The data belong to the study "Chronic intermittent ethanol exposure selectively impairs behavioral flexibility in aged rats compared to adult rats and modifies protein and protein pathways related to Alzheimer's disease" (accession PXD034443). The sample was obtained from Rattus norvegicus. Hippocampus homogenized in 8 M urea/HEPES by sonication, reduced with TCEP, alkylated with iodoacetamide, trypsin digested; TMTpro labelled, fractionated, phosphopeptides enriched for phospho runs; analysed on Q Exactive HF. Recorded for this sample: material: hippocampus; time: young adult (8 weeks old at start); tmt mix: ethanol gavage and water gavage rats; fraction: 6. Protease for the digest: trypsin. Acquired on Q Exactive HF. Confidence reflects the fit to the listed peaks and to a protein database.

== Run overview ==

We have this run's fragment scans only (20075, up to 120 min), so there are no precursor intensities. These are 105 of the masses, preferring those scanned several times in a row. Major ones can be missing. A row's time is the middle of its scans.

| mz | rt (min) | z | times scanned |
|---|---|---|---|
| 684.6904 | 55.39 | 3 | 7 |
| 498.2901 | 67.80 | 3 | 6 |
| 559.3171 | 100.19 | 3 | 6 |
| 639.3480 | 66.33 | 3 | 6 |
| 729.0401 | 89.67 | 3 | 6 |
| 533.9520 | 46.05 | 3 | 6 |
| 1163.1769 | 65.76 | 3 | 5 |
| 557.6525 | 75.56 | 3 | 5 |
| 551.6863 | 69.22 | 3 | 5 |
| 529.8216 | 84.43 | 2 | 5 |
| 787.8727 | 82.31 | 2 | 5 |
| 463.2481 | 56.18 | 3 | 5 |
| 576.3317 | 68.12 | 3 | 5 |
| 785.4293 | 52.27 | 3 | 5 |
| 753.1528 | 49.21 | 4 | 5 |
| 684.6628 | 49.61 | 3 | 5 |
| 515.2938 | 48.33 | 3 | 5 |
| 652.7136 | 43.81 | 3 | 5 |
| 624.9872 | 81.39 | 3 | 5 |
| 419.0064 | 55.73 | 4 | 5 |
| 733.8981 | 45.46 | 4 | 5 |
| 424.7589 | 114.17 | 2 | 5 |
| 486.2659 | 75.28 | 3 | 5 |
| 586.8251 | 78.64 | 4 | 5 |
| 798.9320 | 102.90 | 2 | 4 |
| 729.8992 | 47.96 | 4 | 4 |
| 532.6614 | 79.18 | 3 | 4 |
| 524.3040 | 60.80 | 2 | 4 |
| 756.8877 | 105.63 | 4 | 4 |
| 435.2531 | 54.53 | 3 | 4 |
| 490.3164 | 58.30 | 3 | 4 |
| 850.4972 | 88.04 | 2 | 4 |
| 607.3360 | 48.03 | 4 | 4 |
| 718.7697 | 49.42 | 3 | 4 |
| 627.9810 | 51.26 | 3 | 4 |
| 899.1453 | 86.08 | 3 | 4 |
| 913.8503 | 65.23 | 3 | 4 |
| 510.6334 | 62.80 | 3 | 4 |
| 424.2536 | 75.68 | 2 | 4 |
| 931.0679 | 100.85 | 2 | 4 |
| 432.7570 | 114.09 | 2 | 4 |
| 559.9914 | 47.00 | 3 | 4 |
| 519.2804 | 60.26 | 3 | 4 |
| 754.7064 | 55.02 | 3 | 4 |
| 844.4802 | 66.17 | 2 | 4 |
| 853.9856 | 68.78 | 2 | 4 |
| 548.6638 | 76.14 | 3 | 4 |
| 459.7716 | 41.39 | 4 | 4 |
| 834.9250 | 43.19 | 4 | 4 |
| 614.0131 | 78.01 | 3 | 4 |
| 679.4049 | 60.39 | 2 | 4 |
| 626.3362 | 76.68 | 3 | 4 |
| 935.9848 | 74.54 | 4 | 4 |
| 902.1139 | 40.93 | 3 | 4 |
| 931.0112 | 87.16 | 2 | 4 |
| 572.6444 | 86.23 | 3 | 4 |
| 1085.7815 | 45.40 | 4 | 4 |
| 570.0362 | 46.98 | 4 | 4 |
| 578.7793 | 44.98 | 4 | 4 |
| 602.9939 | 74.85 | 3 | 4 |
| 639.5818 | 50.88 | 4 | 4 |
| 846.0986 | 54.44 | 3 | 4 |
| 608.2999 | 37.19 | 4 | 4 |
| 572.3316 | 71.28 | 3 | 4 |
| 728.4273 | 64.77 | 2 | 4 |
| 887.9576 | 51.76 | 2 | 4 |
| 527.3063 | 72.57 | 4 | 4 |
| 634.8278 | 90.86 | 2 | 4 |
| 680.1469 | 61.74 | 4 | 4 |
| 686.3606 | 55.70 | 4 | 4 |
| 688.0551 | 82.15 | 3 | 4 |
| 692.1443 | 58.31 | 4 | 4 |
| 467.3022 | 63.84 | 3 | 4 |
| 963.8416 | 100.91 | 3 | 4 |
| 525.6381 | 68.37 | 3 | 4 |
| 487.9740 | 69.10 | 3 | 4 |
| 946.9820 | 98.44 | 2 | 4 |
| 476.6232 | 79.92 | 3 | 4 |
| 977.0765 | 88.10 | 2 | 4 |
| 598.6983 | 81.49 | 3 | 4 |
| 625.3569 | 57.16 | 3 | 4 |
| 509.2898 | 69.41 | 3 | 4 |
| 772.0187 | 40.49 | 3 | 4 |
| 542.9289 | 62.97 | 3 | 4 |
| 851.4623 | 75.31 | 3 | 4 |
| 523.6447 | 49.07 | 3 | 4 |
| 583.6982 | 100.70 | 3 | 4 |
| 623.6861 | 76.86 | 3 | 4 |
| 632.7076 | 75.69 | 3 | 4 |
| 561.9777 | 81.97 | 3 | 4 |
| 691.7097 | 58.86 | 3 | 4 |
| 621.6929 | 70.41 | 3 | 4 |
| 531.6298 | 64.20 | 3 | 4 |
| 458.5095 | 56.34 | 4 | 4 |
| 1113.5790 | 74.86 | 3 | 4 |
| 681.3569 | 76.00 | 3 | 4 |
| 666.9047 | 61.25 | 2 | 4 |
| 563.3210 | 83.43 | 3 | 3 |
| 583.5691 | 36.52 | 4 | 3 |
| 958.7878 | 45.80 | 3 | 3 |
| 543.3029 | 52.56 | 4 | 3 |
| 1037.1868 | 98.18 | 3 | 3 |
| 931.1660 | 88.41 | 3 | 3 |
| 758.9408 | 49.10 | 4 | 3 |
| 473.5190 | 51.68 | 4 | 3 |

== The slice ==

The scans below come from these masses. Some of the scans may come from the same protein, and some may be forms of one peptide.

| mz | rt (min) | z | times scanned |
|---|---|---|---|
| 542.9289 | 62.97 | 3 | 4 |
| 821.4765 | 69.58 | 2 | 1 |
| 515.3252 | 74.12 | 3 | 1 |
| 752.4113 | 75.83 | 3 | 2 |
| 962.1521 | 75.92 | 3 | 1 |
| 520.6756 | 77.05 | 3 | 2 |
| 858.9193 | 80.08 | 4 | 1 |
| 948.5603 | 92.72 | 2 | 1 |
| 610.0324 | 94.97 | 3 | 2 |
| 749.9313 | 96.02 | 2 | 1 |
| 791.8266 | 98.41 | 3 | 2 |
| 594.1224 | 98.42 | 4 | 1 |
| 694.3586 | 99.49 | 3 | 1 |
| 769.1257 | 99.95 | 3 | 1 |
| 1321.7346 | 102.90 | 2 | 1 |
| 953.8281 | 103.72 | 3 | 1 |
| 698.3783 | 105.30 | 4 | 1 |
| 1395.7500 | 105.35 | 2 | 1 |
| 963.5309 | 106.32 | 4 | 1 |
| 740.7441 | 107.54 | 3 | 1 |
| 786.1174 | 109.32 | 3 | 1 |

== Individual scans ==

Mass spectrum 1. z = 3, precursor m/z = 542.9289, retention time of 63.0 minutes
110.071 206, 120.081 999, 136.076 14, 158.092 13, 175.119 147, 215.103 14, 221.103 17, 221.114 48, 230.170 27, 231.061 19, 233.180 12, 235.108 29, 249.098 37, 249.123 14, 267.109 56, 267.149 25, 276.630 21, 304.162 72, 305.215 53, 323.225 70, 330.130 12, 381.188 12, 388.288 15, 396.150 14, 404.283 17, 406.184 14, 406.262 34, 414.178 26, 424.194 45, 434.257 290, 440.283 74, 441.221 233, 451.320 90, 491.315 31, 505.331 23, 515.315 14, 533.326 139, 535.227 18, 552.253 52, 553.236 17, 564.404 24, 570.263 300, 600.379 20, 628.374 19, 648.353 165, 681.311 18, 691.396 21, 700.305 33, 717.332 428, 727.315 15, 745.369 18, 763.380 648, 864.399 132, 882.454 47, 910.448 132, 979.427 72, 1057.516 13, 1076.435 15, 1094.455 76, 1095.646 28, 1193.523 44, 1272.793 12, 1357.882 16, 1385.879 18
Peak identities:
175.119  y1
304.162  y2
441.221  y3
221.114  y3++
570.263  y4
717.332  y5
864.399  y6
979.427  y7
1094.455  y8
1193.523  y9
434.257  b1
533.326  b2
648.353  b3
763.380  b4
910.448  b5
1057.516  b6
158.092  y1-NH3
424.194  y3-NH3
552.253  y4-H2O
553.236  y4-NH3
276.630  y4-H2O++
700.305  y5-NH3
1076.435  y8-H2O
515.315  b2-H2O
745.369  b4-H2O
406.262  a1
505.331  a2
882.454  a5
215.103  internal-VD
231.061  internal-DD
249.098  internal-EH-H2O
267.109  internal-EH
330.130  internal-VDD
396.150  internal-EHE
414.178  internal-FEH
110.071  imm H
120.081  imm F
305.215  intact tag
Suggested sequence: (tmtpro)-EVDDFFEHER
Conf.: 0.99
Source protein: Sorting nexin (Snx32, F1LU14)

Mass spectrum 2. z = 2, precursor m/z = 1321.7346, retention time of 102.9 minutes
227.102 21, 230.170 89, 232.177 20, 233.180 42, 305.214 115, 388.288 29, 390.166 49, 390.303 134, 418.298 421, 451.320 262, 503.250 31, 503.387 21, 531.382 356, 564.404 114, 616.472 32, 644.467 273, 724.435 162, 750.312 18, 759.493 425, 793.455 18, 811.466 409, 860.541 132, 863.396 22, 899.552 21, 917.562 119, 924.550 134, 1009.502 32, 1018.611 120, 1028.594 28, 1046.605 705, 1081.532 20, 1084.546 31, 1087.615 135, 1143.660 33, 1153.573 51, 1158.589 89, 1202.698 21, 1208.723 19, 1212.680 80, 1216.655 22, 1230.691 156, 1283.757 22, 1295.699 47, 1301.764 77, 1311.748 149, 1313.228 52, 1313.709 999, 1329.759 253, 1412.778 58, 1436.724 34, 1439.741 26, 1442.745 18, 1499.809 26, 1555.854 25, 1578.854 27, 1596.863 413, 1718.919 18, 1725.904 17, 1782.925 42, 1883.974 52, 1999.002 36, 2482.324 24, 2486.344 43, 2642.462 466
Peak identities:
451.320  y1
564.404  y2
724.435  y3
811.466  y4
924.550  y5
1087.615  y6
1216.655  y7
1313.709  y8
1412.778  y9
1499.809  y10
1596.863  y11
1725.904  y12
1782.925  y13
1883.974  y14
1999.002  y15
418.298  b1
531.382  b2
644.467  b3
759.493  b4
860.541  b5
917.562  b6
1046.605  b7
1143.660  b8
1230.691  b9
1329.759  b10
1555.854  b12
1718.919  b13
793.455  y4-H2O
1295.699  y8-H2O
1578.854  y11-H2O
899.552  b6-H2O
1028.594  b7-H2O
1212.680  b9-H2O
1311.748  b10-H2O
390.303  a1
503.387  a2
616.472  a3
1018.611  a7
1202.698  a9
1301.764  a10
1313.228  prec-NH3++
2642.462  prec
227.102  internal-EP
390.166  internal-PEY
503.250  internal-PEYI
750.312  internal-PEYISC(cam)
305.214  intact tag
Suggested sequence: (tmtpro)-ILIDTGEPSVPEYISC(cam)LK(tmtpro)
Conf.: 0.99
Source protein: Endoribonuclease LACTB2 (Lactb2, Q561R9)

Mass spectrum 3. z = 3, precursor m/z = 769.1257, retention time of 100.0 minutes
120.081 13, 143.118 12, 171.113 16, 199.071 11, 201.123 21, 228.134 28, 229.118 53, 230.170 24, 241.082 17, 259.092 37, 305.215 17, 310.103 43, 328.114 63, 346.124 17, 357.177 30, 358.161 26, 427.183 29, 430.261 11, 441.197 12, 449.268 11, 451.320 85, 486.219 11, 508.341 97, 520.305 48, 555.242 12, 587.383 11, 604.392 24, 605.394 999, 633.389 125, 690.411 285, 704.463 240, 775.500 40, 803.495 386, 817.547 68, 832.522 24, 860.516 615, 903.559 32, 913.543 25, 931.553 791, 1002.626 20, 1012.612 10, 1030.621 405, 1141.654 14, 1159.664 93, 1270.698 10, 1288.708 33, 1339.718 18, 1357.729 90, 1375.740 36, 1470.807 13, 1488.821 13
Peak identities:
451.320  y1
508.341  y2
605.394  y3
704.463  y4
817.547  y5
449.268  b2
520.305  b3
633.389  b4
690.411  b5
803.495  b6
860.516  b7
931.553  b8
1030.621  b9
1159.664  b10
1288.708  b11
1375.740  b12
1488.821  b13
587.383  y3-H2O
913.543  b8-H2O
1012.612  b9-H2O
1141.654  b10-H2O
1270.698  b11-H2O
1357.729  b12-H2O
1470.807  b13-H2O
775.500  a6
832.522  a7
903.559  a8
1002.626  a9
143.118  internal-LG-CO
171.113  internal-LG
201.123  internal-SL
228.134  internal-GIG
229.118  internal-VE
241.082  internal-EE-H2O
259.092  internal-EE
328.114  internal-EES-H2O
346.124  internal-EES
357.177  internal-GAVE
358.161  internal-VEE
305.215  intact tag
Suggested sequence: (tmtpro)-GSALGIGAVEESLIVPGK(tmtpro)
Conf.: 0.99
Source protein: Rap1 GTPase-activating protein (Rap1gap, A0A8I5ZN32)

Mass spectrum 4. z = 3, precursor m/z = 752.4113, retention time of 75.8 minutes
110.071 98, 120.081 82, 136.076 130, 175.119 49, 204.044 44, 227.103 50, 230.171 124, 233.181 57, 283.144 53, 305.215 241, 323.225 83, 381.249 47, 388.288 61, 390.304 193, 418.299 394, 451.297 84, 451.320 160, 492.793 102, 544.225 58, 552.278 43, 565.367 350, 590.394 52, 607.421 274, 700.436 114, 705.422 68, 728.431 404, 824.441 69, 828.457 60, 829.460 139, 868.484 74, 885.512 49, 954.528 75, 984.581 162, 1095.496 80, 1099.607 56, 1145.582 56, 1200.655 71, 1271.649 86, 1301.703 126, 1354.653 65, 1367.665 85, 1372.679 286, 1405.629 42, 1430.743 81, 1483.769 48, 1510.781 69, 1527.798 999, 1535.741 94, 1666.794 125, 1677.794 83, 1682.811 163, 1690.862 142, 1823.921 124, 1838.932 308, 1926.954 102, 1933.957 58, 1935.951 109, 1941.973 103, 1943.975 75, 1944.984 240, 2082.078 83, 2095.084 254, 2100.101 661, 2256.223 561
Peak identities:
451.320  y1
607.421  y2
885.512  y4
984.581  y5
492.793  y5++
1099.607  y6
1200.655  y7
1301.703  y8
1430.743  y9
1527.798  y10
1690.862  y11
418.299  b1
565.367  b2
728.431  b3
954.528  b5
1271.649  b8
590.394  y2-NH3
705.422  y3-NH3
868.484  y4-NH3
1510.781  y10-NH3
390.304  a1
700.436  a3
227.103  internal-PE
544.225  internal-PETTD
120.081  imm F
136.076  imm Y
305.215  intact tag
Suggested sequence: (tmtpro)-IFYPETTDVYDRK(tmtpro)
Conf.: 0.99
Source protein: IQ motif containing GTPase activating protein 2 (Iqgap2, A0A8I6AM38)

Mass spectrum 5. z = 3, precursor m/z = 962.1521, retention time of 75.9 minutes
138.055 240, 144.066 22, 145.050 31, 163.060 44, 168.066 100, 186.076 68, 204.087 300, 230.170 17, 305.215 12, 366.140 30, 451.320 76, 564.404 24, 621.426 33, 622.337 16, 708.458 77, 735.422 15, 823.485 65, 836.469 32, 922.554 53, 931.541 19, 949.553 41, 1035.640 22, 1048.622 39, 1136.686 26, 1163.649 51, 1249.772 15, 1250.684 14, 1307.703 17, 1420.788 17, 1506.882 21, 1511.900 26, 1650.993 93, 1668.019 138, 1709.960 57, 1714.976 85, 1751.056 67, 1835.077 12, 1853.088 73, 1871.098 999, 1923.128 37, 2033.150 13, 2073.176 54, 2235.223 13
Peak identities:
451.320  y1
564.404  y2
621.426  y3
708.458  y4
823.485  y5
922.554  y6
1035.640  y7
1136.686  y8
1249.772  y9
138.055  HexNAc fragment
144.066  HexNAc fragment
168.066  HexNAc-2H2O
186.076  HexNAc-H2O
204.087  HexNAc
366.140  HexHexNAc
1668.019  Y0
1871.098  Y1
305.215  intact tag
Suggested sequence: (tmtpro)-N(HexNAc2Hex5)LTIVDSGLK(tmtpro)
Conf.: 0.90
Source protein: BDNF/NT-3 growth factors receptor (Ntrk2, Q63604)

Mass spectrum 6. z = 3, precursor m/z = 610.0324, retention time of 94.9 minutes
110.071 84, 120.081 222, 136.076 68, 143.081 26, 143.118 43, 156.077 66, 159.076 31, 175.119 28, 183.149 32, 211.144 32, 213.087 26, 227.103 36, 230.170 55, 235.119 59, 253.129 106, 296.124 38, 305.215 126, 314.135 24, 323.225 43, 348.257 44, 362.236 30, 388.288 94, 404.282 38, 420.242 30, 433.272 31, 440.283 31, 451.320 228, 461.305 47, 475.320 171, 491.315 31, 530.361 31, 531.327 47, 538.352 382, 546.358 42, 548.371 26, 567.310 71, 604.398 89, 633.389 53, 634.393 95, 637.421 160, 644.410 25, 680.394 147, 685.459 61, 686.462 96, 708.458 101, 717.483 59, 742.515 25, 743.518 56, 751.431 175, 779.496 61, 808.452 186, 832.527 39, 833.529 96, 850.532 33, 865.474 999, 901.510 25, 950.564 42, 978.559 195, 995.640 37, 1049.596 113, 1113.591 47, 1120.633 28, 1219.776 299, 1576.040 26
Peak identities:
451.320  y1
538.352  y2
637.421  y3
708.458  y4
779.496  y5
850.532  y6
420.242  b1
567.310  b2
680.394  b3
751.431  b4
808.452  b5
865.474  b6
978.559  b7
1049.596  b8
1120.633  b9
832.527  y6-H2O
950.564  a7
143.081  internal-AA
120.081  imm F
305.215  intact tag
Suggested sequence: (tmtpro)-DFLAGGIAAAVSK(tmtpro)
Conf.: 0.99
Source protein: ADP/ATP translocase 1 (Slc25a4, Q05962)

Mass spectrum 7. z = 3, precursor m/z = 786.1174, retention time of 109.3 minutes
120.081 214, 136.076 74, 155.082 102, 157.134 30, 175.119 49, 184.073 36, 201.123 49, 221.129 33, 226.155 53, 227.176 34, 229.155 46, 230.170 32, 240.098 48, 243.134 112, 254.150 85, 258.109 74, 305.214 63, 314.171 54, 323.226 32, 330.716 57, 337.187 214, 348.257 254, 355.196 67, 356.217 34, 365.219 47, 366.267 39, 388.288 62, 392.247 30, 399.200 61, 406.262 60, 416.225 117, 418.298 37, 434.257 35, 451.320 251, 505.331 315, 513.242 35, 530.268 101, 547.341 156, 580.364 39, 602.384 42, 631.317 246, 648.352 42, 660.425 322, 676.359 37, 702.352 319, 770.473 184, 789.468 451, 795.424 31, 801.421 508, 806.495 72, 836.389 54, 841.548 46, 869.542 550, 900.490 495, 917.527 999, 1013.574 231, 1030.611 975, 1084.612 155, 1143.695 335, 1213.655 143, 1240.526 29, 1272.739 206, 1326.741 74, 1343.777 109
Peak identities:
175.119  y1
416.225  y4
530.268  y5
631.317  y6
702.352  y7
801.421  y8
900.490  y9
1013.574  y10
1084.612  y11
1213.655  y12
1326.741  y13
434.257  b1
547.341  b2
660.425  b3
789.468  b4
917.527  b5
1030.611  b6
1143.695  b7
1272.739  b8
1343.777  b9
399.200  y4-NH3
513.242  y5-NH3
406.262  a1
227.176  internal-IL
240.098  internal-EQ-H2O
243.134  internal-LE
258.109  internal-EQ
314.171  internal-LEA
356.217  internal-ILE
305.214  intact tag
Suggested sequence: (tmtpro)-EILEQLLEAIVVATNPSGR
Conf.: 0.99
Source protein: Protein polybromo-1 (rCG_42310, A6KG07)

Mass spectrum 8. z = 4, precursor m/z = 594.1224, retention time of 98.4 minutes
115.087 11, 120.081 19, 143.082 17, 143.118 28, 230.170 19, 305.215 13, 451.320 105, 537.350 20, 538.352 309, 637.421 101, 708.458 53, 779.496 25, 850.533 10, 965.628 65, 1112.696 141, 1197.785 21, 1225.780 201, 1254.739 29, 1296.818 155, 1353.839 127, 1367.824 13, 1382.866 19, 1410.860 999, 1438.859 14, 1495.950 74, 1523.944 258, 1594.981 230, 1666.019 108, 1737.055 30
Relative to scan 6, the neutral mass is about 545.39 Da heavier. Recurring here: that scan's y1, y2, y3, y4, y5 and y6. Shifted by that mass: scan 6's b1 to 965.628 (b3 here), b2 to 1112.696 (b4 here), b3 to 1225.780 (b5 here), b4 to 1296.818 (b6 here), b5 to 1353.839 (b7 here).
Peak identities:
451.320  y1
538.352  y2
637.421  y3
708.458  y4
779.496  y5
850.533  y6
965.628  b3
1112.696  b4
1225.780  b5
1296.818  b6
1353.839  b7
1410.860  b8
1523.944  b9
1594.981  b10
1666.019  b11
1737.055  b12
1197.785  a5
1382.866  a8
1495.950  a9
115.087  internal-AA-CO
143.082  internal-AA
120.081  imm F
305.215  intact tag
Suggested sequence: (tmtpro)-LK(tmtpro)DFLAGGIAAAVSK(tmtpro)
Conf.: 0.99
Source protein: ADP/ATP translocase 1 (Slc25a4, Q05962)

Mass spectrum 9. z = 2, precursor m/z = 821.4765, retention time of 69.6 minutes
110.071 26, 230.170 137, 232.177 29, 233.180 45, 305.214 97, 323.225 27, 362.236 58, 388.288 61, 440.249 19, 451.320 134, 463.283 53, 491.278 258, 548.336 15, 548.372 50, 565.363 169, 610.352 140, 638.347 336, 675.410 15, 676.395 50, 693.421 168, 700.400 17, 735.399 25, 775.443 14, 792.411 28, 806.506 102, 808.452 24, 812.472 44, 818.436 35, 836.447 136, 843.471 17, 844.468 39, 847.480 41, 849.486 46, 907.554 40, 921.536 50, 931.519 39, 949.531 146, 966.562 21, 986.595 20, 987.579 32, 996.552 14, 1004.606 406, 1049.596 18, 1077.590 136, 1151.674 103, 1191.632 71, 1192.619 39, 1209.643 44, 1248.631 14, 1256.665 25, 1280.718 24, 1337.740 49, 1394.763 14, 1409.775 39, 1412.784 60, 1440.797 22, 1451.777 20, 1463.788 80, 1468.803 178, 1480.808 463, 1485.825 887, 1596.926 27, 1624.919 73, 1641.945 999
Peak identities:
451.320  y1
565.363  y2
693.421  y3
806.506  y4
907.554  y5
1004.606  y6
1151.674  y7
1280.718  y8
362.236  b1
491.278  b2
638.347  b3
735.399  b4
836.447  b5
949.531  b6
1077.590  b7
1191.632  b8
548.336  y2-NH3
675.410  y3-H2O
676.395  y3-NH3
986.595  y6-H2O
987.579  y6-NH3
818.436  b5-H2O
931.519  b6-H2O
463.283  a2
610.352  a3
808.452  a5
921.536  a6
1049.596  a7
812.472  prec-H2O++
1641.945  prec
440.249  internal-PTLQ
305.214  intact tag
Suggested sequence: (tmtpro)-GEFPTLQNK(tmtpro)
Conf.: 0.99
Source protein: Similar to KIAA1217 (Predicted), isoform CRA_b (RGD1563437_predicted, A6JMB2)

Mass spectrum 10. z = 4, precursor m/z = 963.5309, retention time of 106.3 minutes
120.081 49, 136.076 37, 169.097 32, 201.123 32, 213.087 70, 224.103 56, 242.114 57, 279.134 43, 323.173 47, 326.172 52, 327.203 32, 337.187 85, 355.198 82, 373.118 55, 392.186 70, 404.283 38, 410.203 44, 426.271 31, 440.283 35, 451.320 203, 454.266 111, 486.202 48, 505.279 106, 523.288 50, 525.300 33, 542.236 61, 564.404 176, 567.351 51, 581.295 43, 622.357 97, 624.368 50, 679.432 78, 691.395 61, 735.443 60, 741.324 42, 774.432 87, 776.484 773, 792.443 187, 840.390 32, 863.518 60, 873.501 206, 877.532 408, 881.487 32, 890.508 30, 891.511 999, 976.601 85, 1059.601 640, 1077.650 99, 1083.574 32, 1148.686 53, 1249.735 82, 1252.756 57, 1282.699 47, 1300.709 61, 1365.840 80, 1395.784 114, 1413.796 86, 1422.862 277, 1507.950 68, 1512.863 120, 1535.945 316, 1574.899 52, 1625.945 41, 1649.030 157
Peak identities:
451.320  y1
564.404  y2
679.432  y3
776.484  y4
877.532  y5
976.601  y6
1077.650  y7
1148.686  y8
1249.735  y9
1574.899  y12
404.283  b1
691.395  b4
792.443  b5
891.511  b6
1059.601  b8
1300.709  b11
1413.796  b12
1512.863  b13
1625.945  b14
774.432  b5-H2O
873.501  b6-H2O
1282.699  b11-H2O
1395.784  b12-H2O
863.518  a6
169.097  internal-PA
201.123  internal-TV
213.087  internal-PD
224.103  internal-PGS-H2O
242.114  internal-PGS
323.173  internal-PAPG
326.172  internal-PDI
355.198  internal-PGSL
373.118  internal-C(cam)PD
410.203  internal-PAPGS
454.266  internal-PGSLV
486.202  internal-C(cam)PDI
523.288  internal-PAPGSL
567.351  internal-PGSLVI
136.076  imm Y
Suggested sequence: (tmtpro)-VGTETVPAPGSLVISAYAVC(cam)PDITATVTPDLK(tmtpro)
Conf.: 0.99
Source protein: Phosphoribosylformylglycinamidine synthase (Pfas, D4AB17)

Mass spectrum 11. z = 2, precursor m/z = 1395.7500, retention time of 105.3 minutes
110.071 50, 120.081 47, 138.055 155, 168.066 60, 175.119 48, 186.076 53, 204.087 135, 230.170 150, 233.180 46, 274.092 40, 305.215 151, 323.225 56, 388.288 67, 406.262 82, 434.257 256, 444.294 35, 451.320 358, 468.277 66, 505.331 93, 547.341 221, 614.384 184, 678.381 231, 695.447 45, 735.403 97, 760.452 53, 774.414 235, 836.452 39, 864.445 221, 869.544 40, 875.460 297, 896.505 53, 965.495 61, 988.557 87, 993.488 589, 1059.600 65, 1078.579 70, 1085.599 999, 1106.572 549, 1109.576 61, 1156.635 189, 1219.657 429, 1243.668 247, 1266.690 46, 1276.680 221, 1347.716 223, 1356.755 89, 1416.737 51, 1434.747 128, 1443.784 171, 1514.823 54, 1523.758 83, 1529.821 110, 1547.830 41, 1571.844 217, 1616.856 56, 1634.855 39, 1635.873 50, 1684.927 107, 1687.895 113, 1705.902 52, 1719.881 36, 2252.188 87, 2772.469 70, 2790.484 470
Peak identities:
451.320  y1
614.384  y2
774.414  y3
875.460  y4
1085.599  y6
1156.635  y7
1243.668  y8
1356.755  y9
1443.784  y10
1514.823  y11
1571.844  y12
1684.927  y13
434.257  b1
547.341  b2
678.381  b3
735.403  b4
864.445  b5
993.488  b6
1106.572  b7
1219.657  b8
1276.680  b9
1347.716  b10
1434.747  b11
1547.830  b12
1634.855  b13
1705.902  b14
1416.737  b11-H2O
1529.821  b12-H2O
1616.856  b13-H2O
1687.895  b14-H2O
406.262  a1
836.452  a5
965.495  a6
1078.579  a7
2790.484  prec
305.215  intact tag
Suggested sequence: (tmtpro)-ELMGEEILGASLSAPLTC(cam)YK(tmtpro)
Conf.: 0.99
Source protein: Leucine--tRNA ligase, cytoplasmic (Lars1, Q5PPJ6)

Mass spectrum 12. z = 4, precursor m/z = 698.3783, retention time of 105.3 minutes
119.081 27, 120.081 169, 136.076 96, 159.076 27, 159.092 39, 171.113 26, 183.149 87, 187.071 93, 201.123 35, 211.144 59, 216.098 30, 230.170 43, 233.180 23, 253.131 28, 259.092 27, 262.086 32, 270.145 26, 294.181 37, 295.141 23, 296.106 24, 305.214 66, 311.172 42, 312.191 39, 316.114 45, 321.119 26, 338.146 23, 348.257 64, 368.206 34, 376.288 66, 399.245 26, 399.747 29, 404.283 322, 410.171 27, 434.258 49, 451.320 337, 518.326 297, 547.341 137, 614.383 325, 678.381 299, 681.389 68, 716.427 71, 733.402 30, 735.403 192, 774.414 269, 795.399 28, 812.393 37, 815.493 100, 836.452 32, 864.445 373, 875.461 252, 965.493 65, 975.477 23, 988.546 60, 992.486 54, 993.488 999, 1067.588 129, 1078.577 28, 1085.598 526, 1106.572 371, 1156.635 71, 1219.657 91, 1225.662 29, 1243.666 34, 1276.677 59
Same neutral mass as scan 11, at another charge and at about the same time. The peaks in common include scan 11's b9, y1, y2, y3, y4, y6, y7 and y8.
Peak identities:
451.320  y1
614.383  y2
774.414  y3
875.461  y4
988.546  y5
1085.598  y6
1156.635  y7
1243.666  y8
434.258  b1
547.341  b2
678.381  b3
735.403  b4
864.445  b5
993.488  b6
1106.572  b7
1219.657  b8
1276.677  b9
1067.588  y6-H2O
1225.662  y8-H2O
975.477  b6-H2O
836.452  a5
965.493  a6
1078.577  a7
159.076  internal-AS
171.113  internal-LG
183.149  internal-PL-CO
187.071  internal-GE
201.123  internal-SL
211.144  internal-PL
216.098  internal-GAS
259.092  internal-EE
262.086  internal-TC(cam)
294.181  internal-PLT-H2O
312.191  internal-PLT
316.114  internal-GEE
136.076  imm Y
305.214  intact tag
Suggested sequence: (tmtpro)-ELMGEEILGASLSAPLTC(cam)YK(tmtpro)
Conf.: 0.99
Source protein: Leucine--tRNA ligase, cytoplasmic (Lars1, Q5PPJ6)

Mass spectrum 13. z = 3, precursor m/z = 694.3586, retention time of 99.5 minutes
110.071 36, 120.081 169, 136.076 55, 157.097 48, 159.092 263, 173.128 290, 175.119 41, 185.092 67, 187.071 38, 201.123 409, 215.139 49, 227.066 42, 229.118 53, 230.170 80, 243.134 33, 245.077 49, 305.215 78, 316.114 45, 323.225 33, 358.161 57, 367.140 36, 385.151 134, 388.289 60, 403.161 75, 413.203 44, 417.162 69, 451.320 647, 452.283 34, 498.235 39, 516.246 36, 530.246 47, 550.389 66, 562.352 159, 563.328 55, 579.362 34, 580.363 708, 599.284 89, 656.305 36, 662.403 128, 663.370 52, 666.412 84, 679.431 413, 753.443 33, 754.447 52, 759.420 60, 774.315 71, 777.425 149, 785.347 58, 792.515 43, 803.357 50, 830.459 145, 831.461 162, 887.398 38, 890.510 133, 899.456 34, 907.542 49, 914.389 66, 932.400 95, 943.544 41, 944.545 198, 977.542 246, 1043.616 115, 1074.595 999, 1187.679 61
Peak identities:
451.320  y1
580.363  y2
679.431  y3
792.515  y4
907.542  y5
403.161  b3
516.246  b4
803.357  b7
932.400  b8
562.352  y2-H2O
662.403  y3-NH3
890.510  y5-NH3
385.151  b3-H2O
498.235  b4-H2O
599.284  b5-H2O
656.305  b6-H2O
785.347  b7-H2O
914.389  b8-H2O
187.071  internal-GE
201.123  internal-DI-CO
215.139  internal-LT
227.066  internal-ED-H2O
229.118  internal-DI
243.134  internal-EI
245.077  internal-ED
316.114  internal-GEE
358.161  internal-IED
417.162  internal-TGEE
159.092  imm W
305.215  intact tag
Suggested sequence: ESWLTGEEIEDIVEK(tmtpro)
Conf.: 0.99
Source protein: IQ motif containing GTPase activating protein 2 (Iqgap2, A0A8I6AM38)

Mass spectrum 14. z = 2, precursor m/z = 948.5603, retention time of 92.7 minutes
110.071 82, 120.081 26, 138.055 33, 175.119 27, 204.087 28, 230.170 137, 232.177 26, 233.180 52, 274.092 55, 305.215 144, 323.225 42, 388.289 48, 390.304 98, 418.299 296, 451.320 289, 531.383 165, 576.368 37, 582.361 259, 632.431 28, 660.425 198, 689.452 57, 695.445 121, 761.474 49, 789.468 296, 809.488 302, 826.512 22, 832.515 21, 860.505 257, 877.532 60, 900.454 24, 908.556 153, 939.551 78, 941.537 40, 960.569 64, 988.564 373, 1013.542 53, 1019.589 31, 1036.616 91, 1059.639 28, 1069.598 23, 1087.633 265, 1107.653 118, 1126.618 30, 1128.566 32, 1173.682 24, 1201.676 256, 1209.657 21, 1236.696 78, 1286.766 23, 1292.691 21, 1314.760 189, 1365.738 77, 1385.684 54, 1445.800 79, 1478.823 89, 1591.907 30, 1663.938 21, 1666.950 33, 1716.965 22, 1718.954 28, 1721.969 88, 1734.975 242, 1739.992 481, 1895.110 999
Peak identities:
451.320  y1
582.361  y2
695.445  y3
809.488  y4
908.556  y5
1036.616  y6
1107.653  y7
1236.696  y8
1365.738  y9
1478.823  y10
418.299  b1
531.383  b2
660.425  b3
789.468  b4
860.505  b5
988.564  b6
1087.633  b7
1201.676  b8
1314.760  b9
1445.800  b10
1019.589  y6-NH3
390.304  a1
632.431  a3
761.474  a4
832.515  a5
960.569  a6
1059.639  a7
1173.682  a8
1286.766  a9
939.551  prec-H2O++
305.215  intact tag
Suggested sequence: (tmtpro)-LLEEAQVNIMK(tmtpro)
Conf.: 0.99
Source protein: Similar to KIAA1217 (Predicted), isoform CRA_b (RGD1563437_predicted, A6JMB2)

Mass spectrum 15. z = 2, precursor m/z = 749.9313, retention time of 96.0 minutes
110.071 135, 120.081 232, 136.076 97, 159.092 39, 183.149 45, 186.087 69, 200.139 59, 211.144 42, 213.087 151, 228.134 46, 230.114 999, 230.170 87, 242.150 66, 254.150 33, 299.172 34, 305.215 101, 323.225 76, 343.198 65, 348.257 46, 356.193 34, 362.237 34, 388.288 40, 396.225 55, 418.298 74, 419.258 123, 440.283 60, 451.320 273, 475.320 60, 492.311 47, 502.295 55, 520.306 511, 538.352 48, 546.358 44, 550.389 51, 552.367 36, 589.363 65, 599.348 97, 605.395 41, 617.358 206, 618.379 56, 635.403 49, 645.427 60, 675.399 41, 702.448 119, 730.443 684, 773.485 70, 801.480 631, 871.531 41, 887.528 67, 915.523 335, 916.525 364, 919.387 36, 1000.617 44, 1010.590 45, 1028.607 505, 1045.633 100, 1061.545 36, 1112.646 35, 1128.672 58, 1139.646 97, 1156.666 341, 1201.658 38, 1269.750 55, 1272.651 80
Peak identities:
230.114  y2
343.198  y3
419.258  b1
520.306  b2
617.358  b3
730.443  b4
801.480  b5
915.523  b6
1028.607  b7
1156.666  b8
1269.750  b9
213.087  y2-NH3
502.295  b2-H2O
599.348  b3-H2O
1010.590  b7-H2O
1139.646  b8-NH3
492.311  a2
589.363  a3
702.448  a4
773.485  a5
887.528  a6
1000.617  a7
1128.672  a8
183.149  internal-PL-CO
186.087  internal-AN
200.139  internal-NL-CO
211.144  internal-PL
228.134  internal-NL
242.150  internal-LQ
299.172  internal-LAN
356.193  internal-NLQ
396.225  internal-PLAN
305.215  intact tag
916.525  b6 13C
Suggested sequence: (tmtpro)-NTPLANLQIPN
Conf.: 0.99
Source protein: BDNF/NT-3 growth factors receptor (Ntrk2, Q63604)

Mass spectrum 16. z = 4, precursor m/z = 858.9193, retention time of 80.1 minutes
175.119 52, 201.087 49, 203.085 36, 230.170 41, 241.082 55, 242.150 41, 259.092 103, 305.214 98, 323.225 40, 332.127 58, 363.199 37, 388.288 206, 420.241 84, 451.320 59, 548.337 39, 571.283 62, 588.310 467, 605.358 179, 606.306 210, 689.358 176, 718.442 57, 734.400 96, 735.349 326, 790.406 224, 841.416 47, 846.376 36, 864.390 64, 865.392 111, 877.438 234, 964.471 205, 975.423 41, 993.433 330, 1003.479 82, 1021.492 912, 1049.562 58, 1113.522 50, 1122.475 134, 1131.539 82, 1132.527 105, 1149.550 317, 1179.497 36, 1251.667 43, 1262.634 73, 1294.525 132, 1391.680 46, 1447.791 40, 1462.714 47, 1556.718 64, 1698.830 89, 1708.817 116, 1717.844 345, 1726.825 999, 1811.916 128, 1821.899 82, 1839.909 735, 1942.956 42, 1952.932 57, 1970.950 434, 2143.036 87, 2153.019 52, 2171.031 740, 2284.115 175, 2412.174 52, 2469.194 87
Peak identities:
175.119  y1
363.199  y3
588.310  y5
689.358  y6
790.406  y7
877.438  y8
964.471  y9
1021.492  y10
1149.550  y11
1262.634  y12
1391.680  y13
1462.714  y14
420.241  b1
606.306  b3
735.349  b4
864.390  b5
993.433  b6
1122.475  b7
1179.497  b8
1294.525  b9
1726.825  b10
1839.909  b11
1970.950  b12
2171.031  b14
2284.115  b15
2412.174  b16
2469.194  b17
571.283  y5-NH3
1003.479  y10-H2O
1131.539  y11-H2O
1132.527  y11-NH3
846.376  b5-H2O
975.423  b6-H2O
1708.817  b10-H2O
1821.899  b11-H2O
1952.932  b12-H2O
2153.019  b14-H2O
1698.830  a10
1811.916  a11
1942.956  a12
2143.036  a14
201.087  internal-AE
203.085  internal-MA
241.082  internal-EE-H2O
242.150  internal-LQ
259.092  internal-EE
332.127  internal-MAE
548.337  internal-DK(tmtpro)
605.358  internal-GDK(tmtpro)
718.442  internal-GDK(tmtpro)I
734.400  internal-EGDK(tmtpro)
305.214  intact tag
Suggested sequence: (tmtpro)-DGEEEEEGDK(tmtpro)IMAELQGSSTTPQTSR
Conf.: 0.99
Source protein: a variant or close relative of Similar to KIAA1217 (Predicted), isoform CRA_b (RGD1563437_predicted, A6JMB2)

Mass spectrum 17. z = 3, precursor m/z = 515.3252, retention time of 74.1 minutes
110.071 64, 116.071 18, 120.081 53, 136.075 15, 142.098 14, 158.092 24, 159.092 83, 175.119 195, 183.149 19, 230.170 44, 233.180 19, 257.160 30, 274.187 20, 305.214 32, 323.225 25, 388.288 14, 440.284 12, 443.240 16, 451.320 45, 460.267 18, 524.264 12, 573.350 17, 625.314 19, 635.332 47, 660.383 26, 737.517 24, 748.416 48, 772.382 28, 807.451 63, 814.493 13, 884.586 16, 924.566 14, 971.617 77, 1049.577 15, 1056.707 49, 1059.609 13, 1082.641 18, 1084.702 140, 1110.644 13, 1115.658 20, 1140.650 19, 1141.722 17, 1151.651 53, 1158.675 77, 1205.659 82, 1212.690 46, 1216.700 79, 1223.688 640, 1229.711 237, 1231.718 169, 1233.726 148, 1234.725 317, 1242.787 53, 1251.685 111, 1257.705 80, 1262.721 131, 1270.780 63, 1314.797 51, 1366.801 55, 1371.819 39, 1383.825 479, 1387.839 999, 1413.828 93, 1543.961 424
Peak identities:
175.119  y1
274.187  y2
460.267  y3
573.350  y4
660.383  y5
807.451  y6
737.517  b1
884.586  b2
971.617  b3
1084.702  b4
1270.780  b5
158.092  y1-NH3
257.160  y2-NH3
443.240  y3-NH3
1056.707  a4
1242.787  a5
1543.961  prec
120.081  imm F
159.092  imm W
305.214  intact tag
Suggested sequence: (tmtpro)-K(tmtpro)FSLWVR
Conf.: 0.90
Source protein: PiggyBac transposable element derived 5 (Pgbd5, D3ZSZ4)

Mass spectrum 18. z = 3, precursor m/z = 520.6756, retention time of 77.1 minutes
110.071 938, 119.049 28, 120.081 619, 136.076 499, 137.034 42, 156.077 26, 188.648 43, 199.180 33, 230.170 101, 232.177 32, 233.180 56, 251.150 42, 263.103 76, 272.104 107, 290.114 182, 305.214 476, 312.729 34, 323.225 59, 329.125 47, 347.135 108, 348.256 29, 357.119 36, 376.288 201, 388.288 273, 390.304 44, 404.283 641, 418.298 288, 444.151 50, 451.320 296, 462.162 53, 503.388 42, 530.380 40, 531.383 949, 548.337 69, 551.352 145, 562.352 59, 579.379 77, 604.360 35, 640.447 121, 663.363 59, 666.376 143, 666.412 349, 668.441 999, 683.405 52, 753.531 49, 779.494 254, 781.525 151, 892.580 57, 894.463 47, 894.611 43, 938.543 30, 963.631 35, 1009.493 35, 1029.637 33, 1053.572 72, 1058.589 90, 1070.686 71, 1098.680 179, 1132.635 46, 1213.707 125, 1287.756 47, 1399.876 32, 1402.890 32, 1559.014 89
Peak identities:
451.320  y1
579.379  y2
666.412  y3
779.494  y4
892.580  y5
1029.637  y6
418.298  b1
531.383  b2
668.441  b3
781.525  b4
894.611  b5
562.352  y2-NH3
963.631  b6-H2O
390.304  a1
503.388  a2
640.447  a3
753.531  a4
251.150  internal-IH
110.071  imm H
305.214  intact tag
Suggested sequence: (tmtpro)-LIHLLSQK(tmtpro)
Conf.: 0.99
Source protein: Patatin-like phospholipase domain containing 6 (Pnpla6, M0R715)

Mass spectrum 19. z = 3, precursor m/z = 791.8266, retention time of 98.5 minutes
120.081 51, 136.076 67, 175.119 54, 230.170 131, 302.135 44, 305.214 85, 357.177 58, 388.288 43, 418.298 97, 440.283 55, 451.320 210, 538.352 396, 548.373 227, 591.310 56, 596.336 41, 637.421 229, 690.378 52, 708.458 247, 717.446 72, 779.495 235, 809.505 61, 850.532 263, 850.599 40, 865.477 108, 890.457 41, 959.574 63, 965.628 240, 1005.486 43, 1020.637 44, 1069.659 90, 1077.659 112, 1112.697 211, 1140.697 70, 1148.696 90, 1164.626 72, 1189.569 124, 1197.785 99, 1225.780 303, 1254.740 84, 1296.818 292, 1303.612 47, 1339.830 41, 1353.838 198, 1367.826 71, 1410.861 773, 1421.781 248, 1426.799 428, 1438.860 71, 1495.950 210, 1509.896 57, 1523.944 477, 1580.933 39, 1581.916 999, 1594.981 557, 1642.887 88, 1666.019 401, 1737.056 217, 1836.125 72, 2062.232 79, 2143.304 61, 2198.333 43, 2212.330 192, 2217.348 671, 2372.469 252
The same neutral mass as scan 8, in a different charge state and at about the same time. Shared peaks include scan 8's b11, b12, y1, y2, y3, y4, y5 and y6.
Peak identities:
451.320  y1
538.352  y2
637.421  y3
708.458  y4
779.495  y5
850.532  y6
1020.637  y8
1077.659  y9
1148.696  y10
418.298  b1
850.599  b2
965.628  b3
1112.697  b4
1225.780  b5
1296.818  b6
1353.838  b7
1410.861  b8
1523.944  b9
1594.981  b10
1666.019  b11
1737.056  b12
1836.125  b13
1197.785  a5
1495.950  a9
120.081  imm F
305.214  intact tag
Suggested sequence: (tmtpro)-LK(tmtpro)DFLAGGIAAAVSK(tmtpro)
Conf.: 0.99
Source protein: ADP/ATP translocase 1 (Slc25a4, Q05962)

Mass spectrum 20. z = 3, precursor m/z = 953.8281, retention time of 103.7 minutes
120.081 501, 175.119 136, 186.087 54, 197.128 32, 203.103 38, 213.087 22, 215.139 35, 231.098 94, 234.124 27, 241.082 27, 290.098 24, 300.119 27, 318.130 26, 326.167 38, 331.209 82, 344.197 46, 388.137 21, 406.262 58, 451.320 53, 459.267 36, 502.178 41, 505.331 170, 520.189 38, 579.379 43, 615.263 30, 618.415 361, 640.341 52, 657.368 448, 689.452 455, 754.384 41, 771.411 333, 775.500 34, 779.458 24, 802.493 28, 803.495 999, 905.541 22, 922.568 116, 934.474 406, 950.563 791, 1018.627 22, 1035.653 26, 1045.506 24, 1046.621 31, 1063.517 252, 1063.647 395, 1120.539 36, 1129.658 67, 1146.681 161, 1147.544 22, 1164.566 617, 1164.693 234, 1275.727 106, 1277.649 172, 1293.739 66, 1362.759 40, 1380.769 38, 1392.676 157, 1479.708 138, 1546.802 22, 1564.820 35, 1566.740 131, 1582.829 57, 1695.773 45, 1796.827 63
Peak identities:
175.119  y1
331.209  y3
459.267  y4
657.368  y6
771.411  y7
934.474  y8
1063.517  y9
1164.566  y10
1277.649  y11
1392.676  y12
1479.708  y13
1566.740  y14
1695.773  y15
1796.827  y16
406.262  b1
505.331  b2
618.415  b3
689.452  b4
803.495  b5
950.563  b6
1063.647  b7
1164.693  b8
1293.739  b9
1380.769  b10
1582.829  b12
640.341  y6-NH3
754.384  y7-NH3
1045.506  y9-H2O
1147.544  y10-NH3
1046.621  b7-NH3
1146.681  b8-H2O
1275.727  b9-H2O
1362.759  b10-H2O
1564.820  b12-H2O
775.500  a5
922.568  a6
1035.653  a7
186.087  internal-AN
197.128  internal-LT-H2O
203.103  internal-TE-CO
213.087  internal-TE-H2O
215.139  internal-LT
231.098  internal-TE
290.098  internal-SSD
300.119  internal-TES-H2O
318.130  internal-TES
120.081  imm F
Suggested sequence: (tmtpro)-TVLANFLTESSDITEYNPTQGVR
Conf.: 0.99
Source protein: Intraflagellar transport protein 22 homolog (Ift22, Q5FVJ7)

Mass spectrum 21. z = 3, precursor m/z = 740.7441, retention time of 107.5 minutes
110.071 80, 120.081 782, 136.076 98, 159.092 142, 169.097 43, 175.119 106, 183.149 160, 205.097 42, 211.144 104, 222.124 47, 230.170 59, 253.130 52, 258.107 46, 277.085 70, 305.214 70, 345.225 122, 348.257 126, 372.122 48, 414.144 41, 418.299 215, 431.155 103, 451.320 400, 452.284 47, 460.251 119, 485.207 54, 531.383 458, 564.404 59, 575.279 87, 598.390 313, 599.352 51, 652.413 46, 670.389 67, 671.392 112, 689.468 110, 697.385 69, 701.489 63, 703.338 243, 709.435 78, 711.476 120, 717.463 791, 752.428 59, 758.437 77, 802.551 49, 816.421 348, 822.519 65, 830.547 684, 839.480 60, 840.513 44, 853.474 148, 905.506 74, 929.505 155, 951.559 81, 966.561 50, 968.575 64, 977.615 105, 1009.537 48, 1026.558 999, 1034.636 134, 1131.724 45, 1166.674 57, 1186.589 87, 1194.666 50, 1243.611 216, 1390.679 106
Peak identities:
175.119  y1
345.225  y3
460.251  y4
575.279  y5
703.338  y6
816.421  y7
929.505  y8
1026.558  y9
1186.589  y10
1243.611  y11
1390.679  y12
418.299  b1
531.383  b2
717.463  b3
830.547  b4
977.615  b5
1034.636  b6
1194.666  b7
1009.537  y9-NH3
689.468  a3
802.551  a4
1166.674  a7
183.149  internal-PL-CO
205.097  internal-FG
211.144  internal-PL
452.284  internal-PLLQ
120.081  imm F
159.092  imm W
305.214  intact tag
Suggested sequence: (tmtpro)-LLWLFGC(cam)PLLQDDVAR
Conf.: 0.99
Source protein: Phosphoribosylformylglycinamidine synthase (Pfas, D4AB17)

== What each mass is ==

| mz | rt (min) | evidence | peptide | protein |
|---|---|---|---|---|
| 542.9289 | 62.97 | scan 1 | (tmtpro)-EVDDFFEHER | Snx32 |
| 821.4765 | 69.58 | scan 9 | (tmtpro)-GEFPTLQNK(tmtpro) | Similar to KIAA1217 (Predicted), isoform CRA_b (A6JMB2) |
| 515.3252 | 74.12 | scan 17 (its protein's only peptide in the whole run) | (tmtpro)-K(tmtpro)FSLWVR | Pgbd5 (rests on one peptide) |
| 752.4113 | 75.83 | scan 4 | (tmtpro)-IFYPETTDVYDRK(tmtpro) | Iqgap2 |
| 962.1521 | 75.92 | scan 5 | (tmtpro)-N(HexNAc2Hex5)LTIVDSGLK(tmtpro) | Ntrk2 |
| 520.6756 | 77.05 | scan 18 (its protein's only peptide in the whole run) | (tmtpro)-LIHLLSQK(tmtpro) | Pnpla6 (rests on one peptide) |
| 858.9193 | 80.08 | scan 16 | (tmtpro)-DGEEEEEGDK(tmtpro)IMAELQGSSTTPQTSR | a variant or close relative of Similar to KIAA1217 (Predicted), isoform CRA_b (A6JMB2) |
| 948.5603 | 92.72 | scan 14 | (tmtpro)-LLEEAQVNIMK(tmtpro) | Similar to KIAA1217 (Predicted), isoform CRA_b (A6JMB2) |
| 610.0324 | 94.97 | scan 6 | (tmtpro)-DFLAGGIAAAVSK(tmtpro) | Slc25a4 |
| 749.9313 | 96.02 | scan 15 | (tmtpro)-NTPLANLQIPN | Ntrk2 |
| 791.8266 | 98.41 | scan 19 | (tmtpro)-LK(tmtpro)DFLAGGIAAAVSK(tmtpro) | Slc25a4 |
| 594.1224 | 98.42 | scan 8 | (tmtpro)-LK(tmtpro)DFLAGGIAAAVSK(tmtpro) | Slc25a4 |
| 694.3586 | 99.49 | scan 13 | ESWLTGEEIEDIVEK(tmtpro) | Iqgap2 |
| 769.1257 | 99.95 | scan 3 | (tmtpro)-GSALGIGAVEESLIVPGK(tmtpro) | Rap1gap |
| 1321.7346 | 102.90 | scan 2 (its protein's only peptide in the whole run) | (tmtpro)-ILIDTGEPSVPEYISC(cam)LK(tmtpro) | Lactb2 (rests on one peptide) |
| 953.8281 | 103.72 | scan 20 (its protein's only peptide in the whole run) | (tmtpro)-TVLANFLTESSDITEYNPTQGVR | Ift22 (rests on one peptide) |
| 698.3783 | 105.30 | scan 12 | (tmtpro)-ELMGEEILGASLSAPLTC(cam)YK(tmtpro) | Lars1 |
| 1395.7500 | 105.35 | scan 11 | (tmtpro)-ELMGEEILGASLSAPLTC(cam)YK(tmtpro) | Lars1 |
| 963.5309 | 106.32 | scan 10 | (tmtpro)-VGTETVPAPGSLVISAYAVC(cam)PDITATVTPDLK(tmtpro) | Pfas |
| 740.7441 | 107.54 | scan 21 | (tmtpro)-LLWLFGC(cam)PLLQDDVAR | Pfas |
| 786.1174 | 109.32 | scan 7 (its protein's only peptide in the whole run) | (tmtpro)-EILEQLLEAIVVATNPSGR | Protein polybromo-1 (A6KG07) (rests on one peptide) |

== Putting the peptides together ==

- Scans 4 and 13: 2 peptides of IQ motif containing GTPase activating protein 2 (Iqgap2, A0A8I6AM38). These scans cover residues 128-140 and 632-646 of its 1575 residues.
- Scans 5 and 15: 2 peptides of BDNF/NT-3 growth factors receptor (Ntrk2, Q63604). These scans cover residues 95-104 and 183-193 of its 821 residues.
- Scans 6, 8 and 19: 2 peptides of ADP/ATP translocase 1 (Slc25a4, Q05962). These scans cover residues 9-23 of its 298 residues.
- Scans 9, 14 and 16: 3 peptides of Similar to KIAA1217 (Predicted), isoform CRA_b (RGD1563437_predicted, A6JMB2) or of its close relatives.
- Scans 10 and 21: 2 peptides of Phosphoribosylformylglycinamidine synthase (Pfas, D4AB17). These scans cover residues 60-75 and 811-842 of its 1337 residues.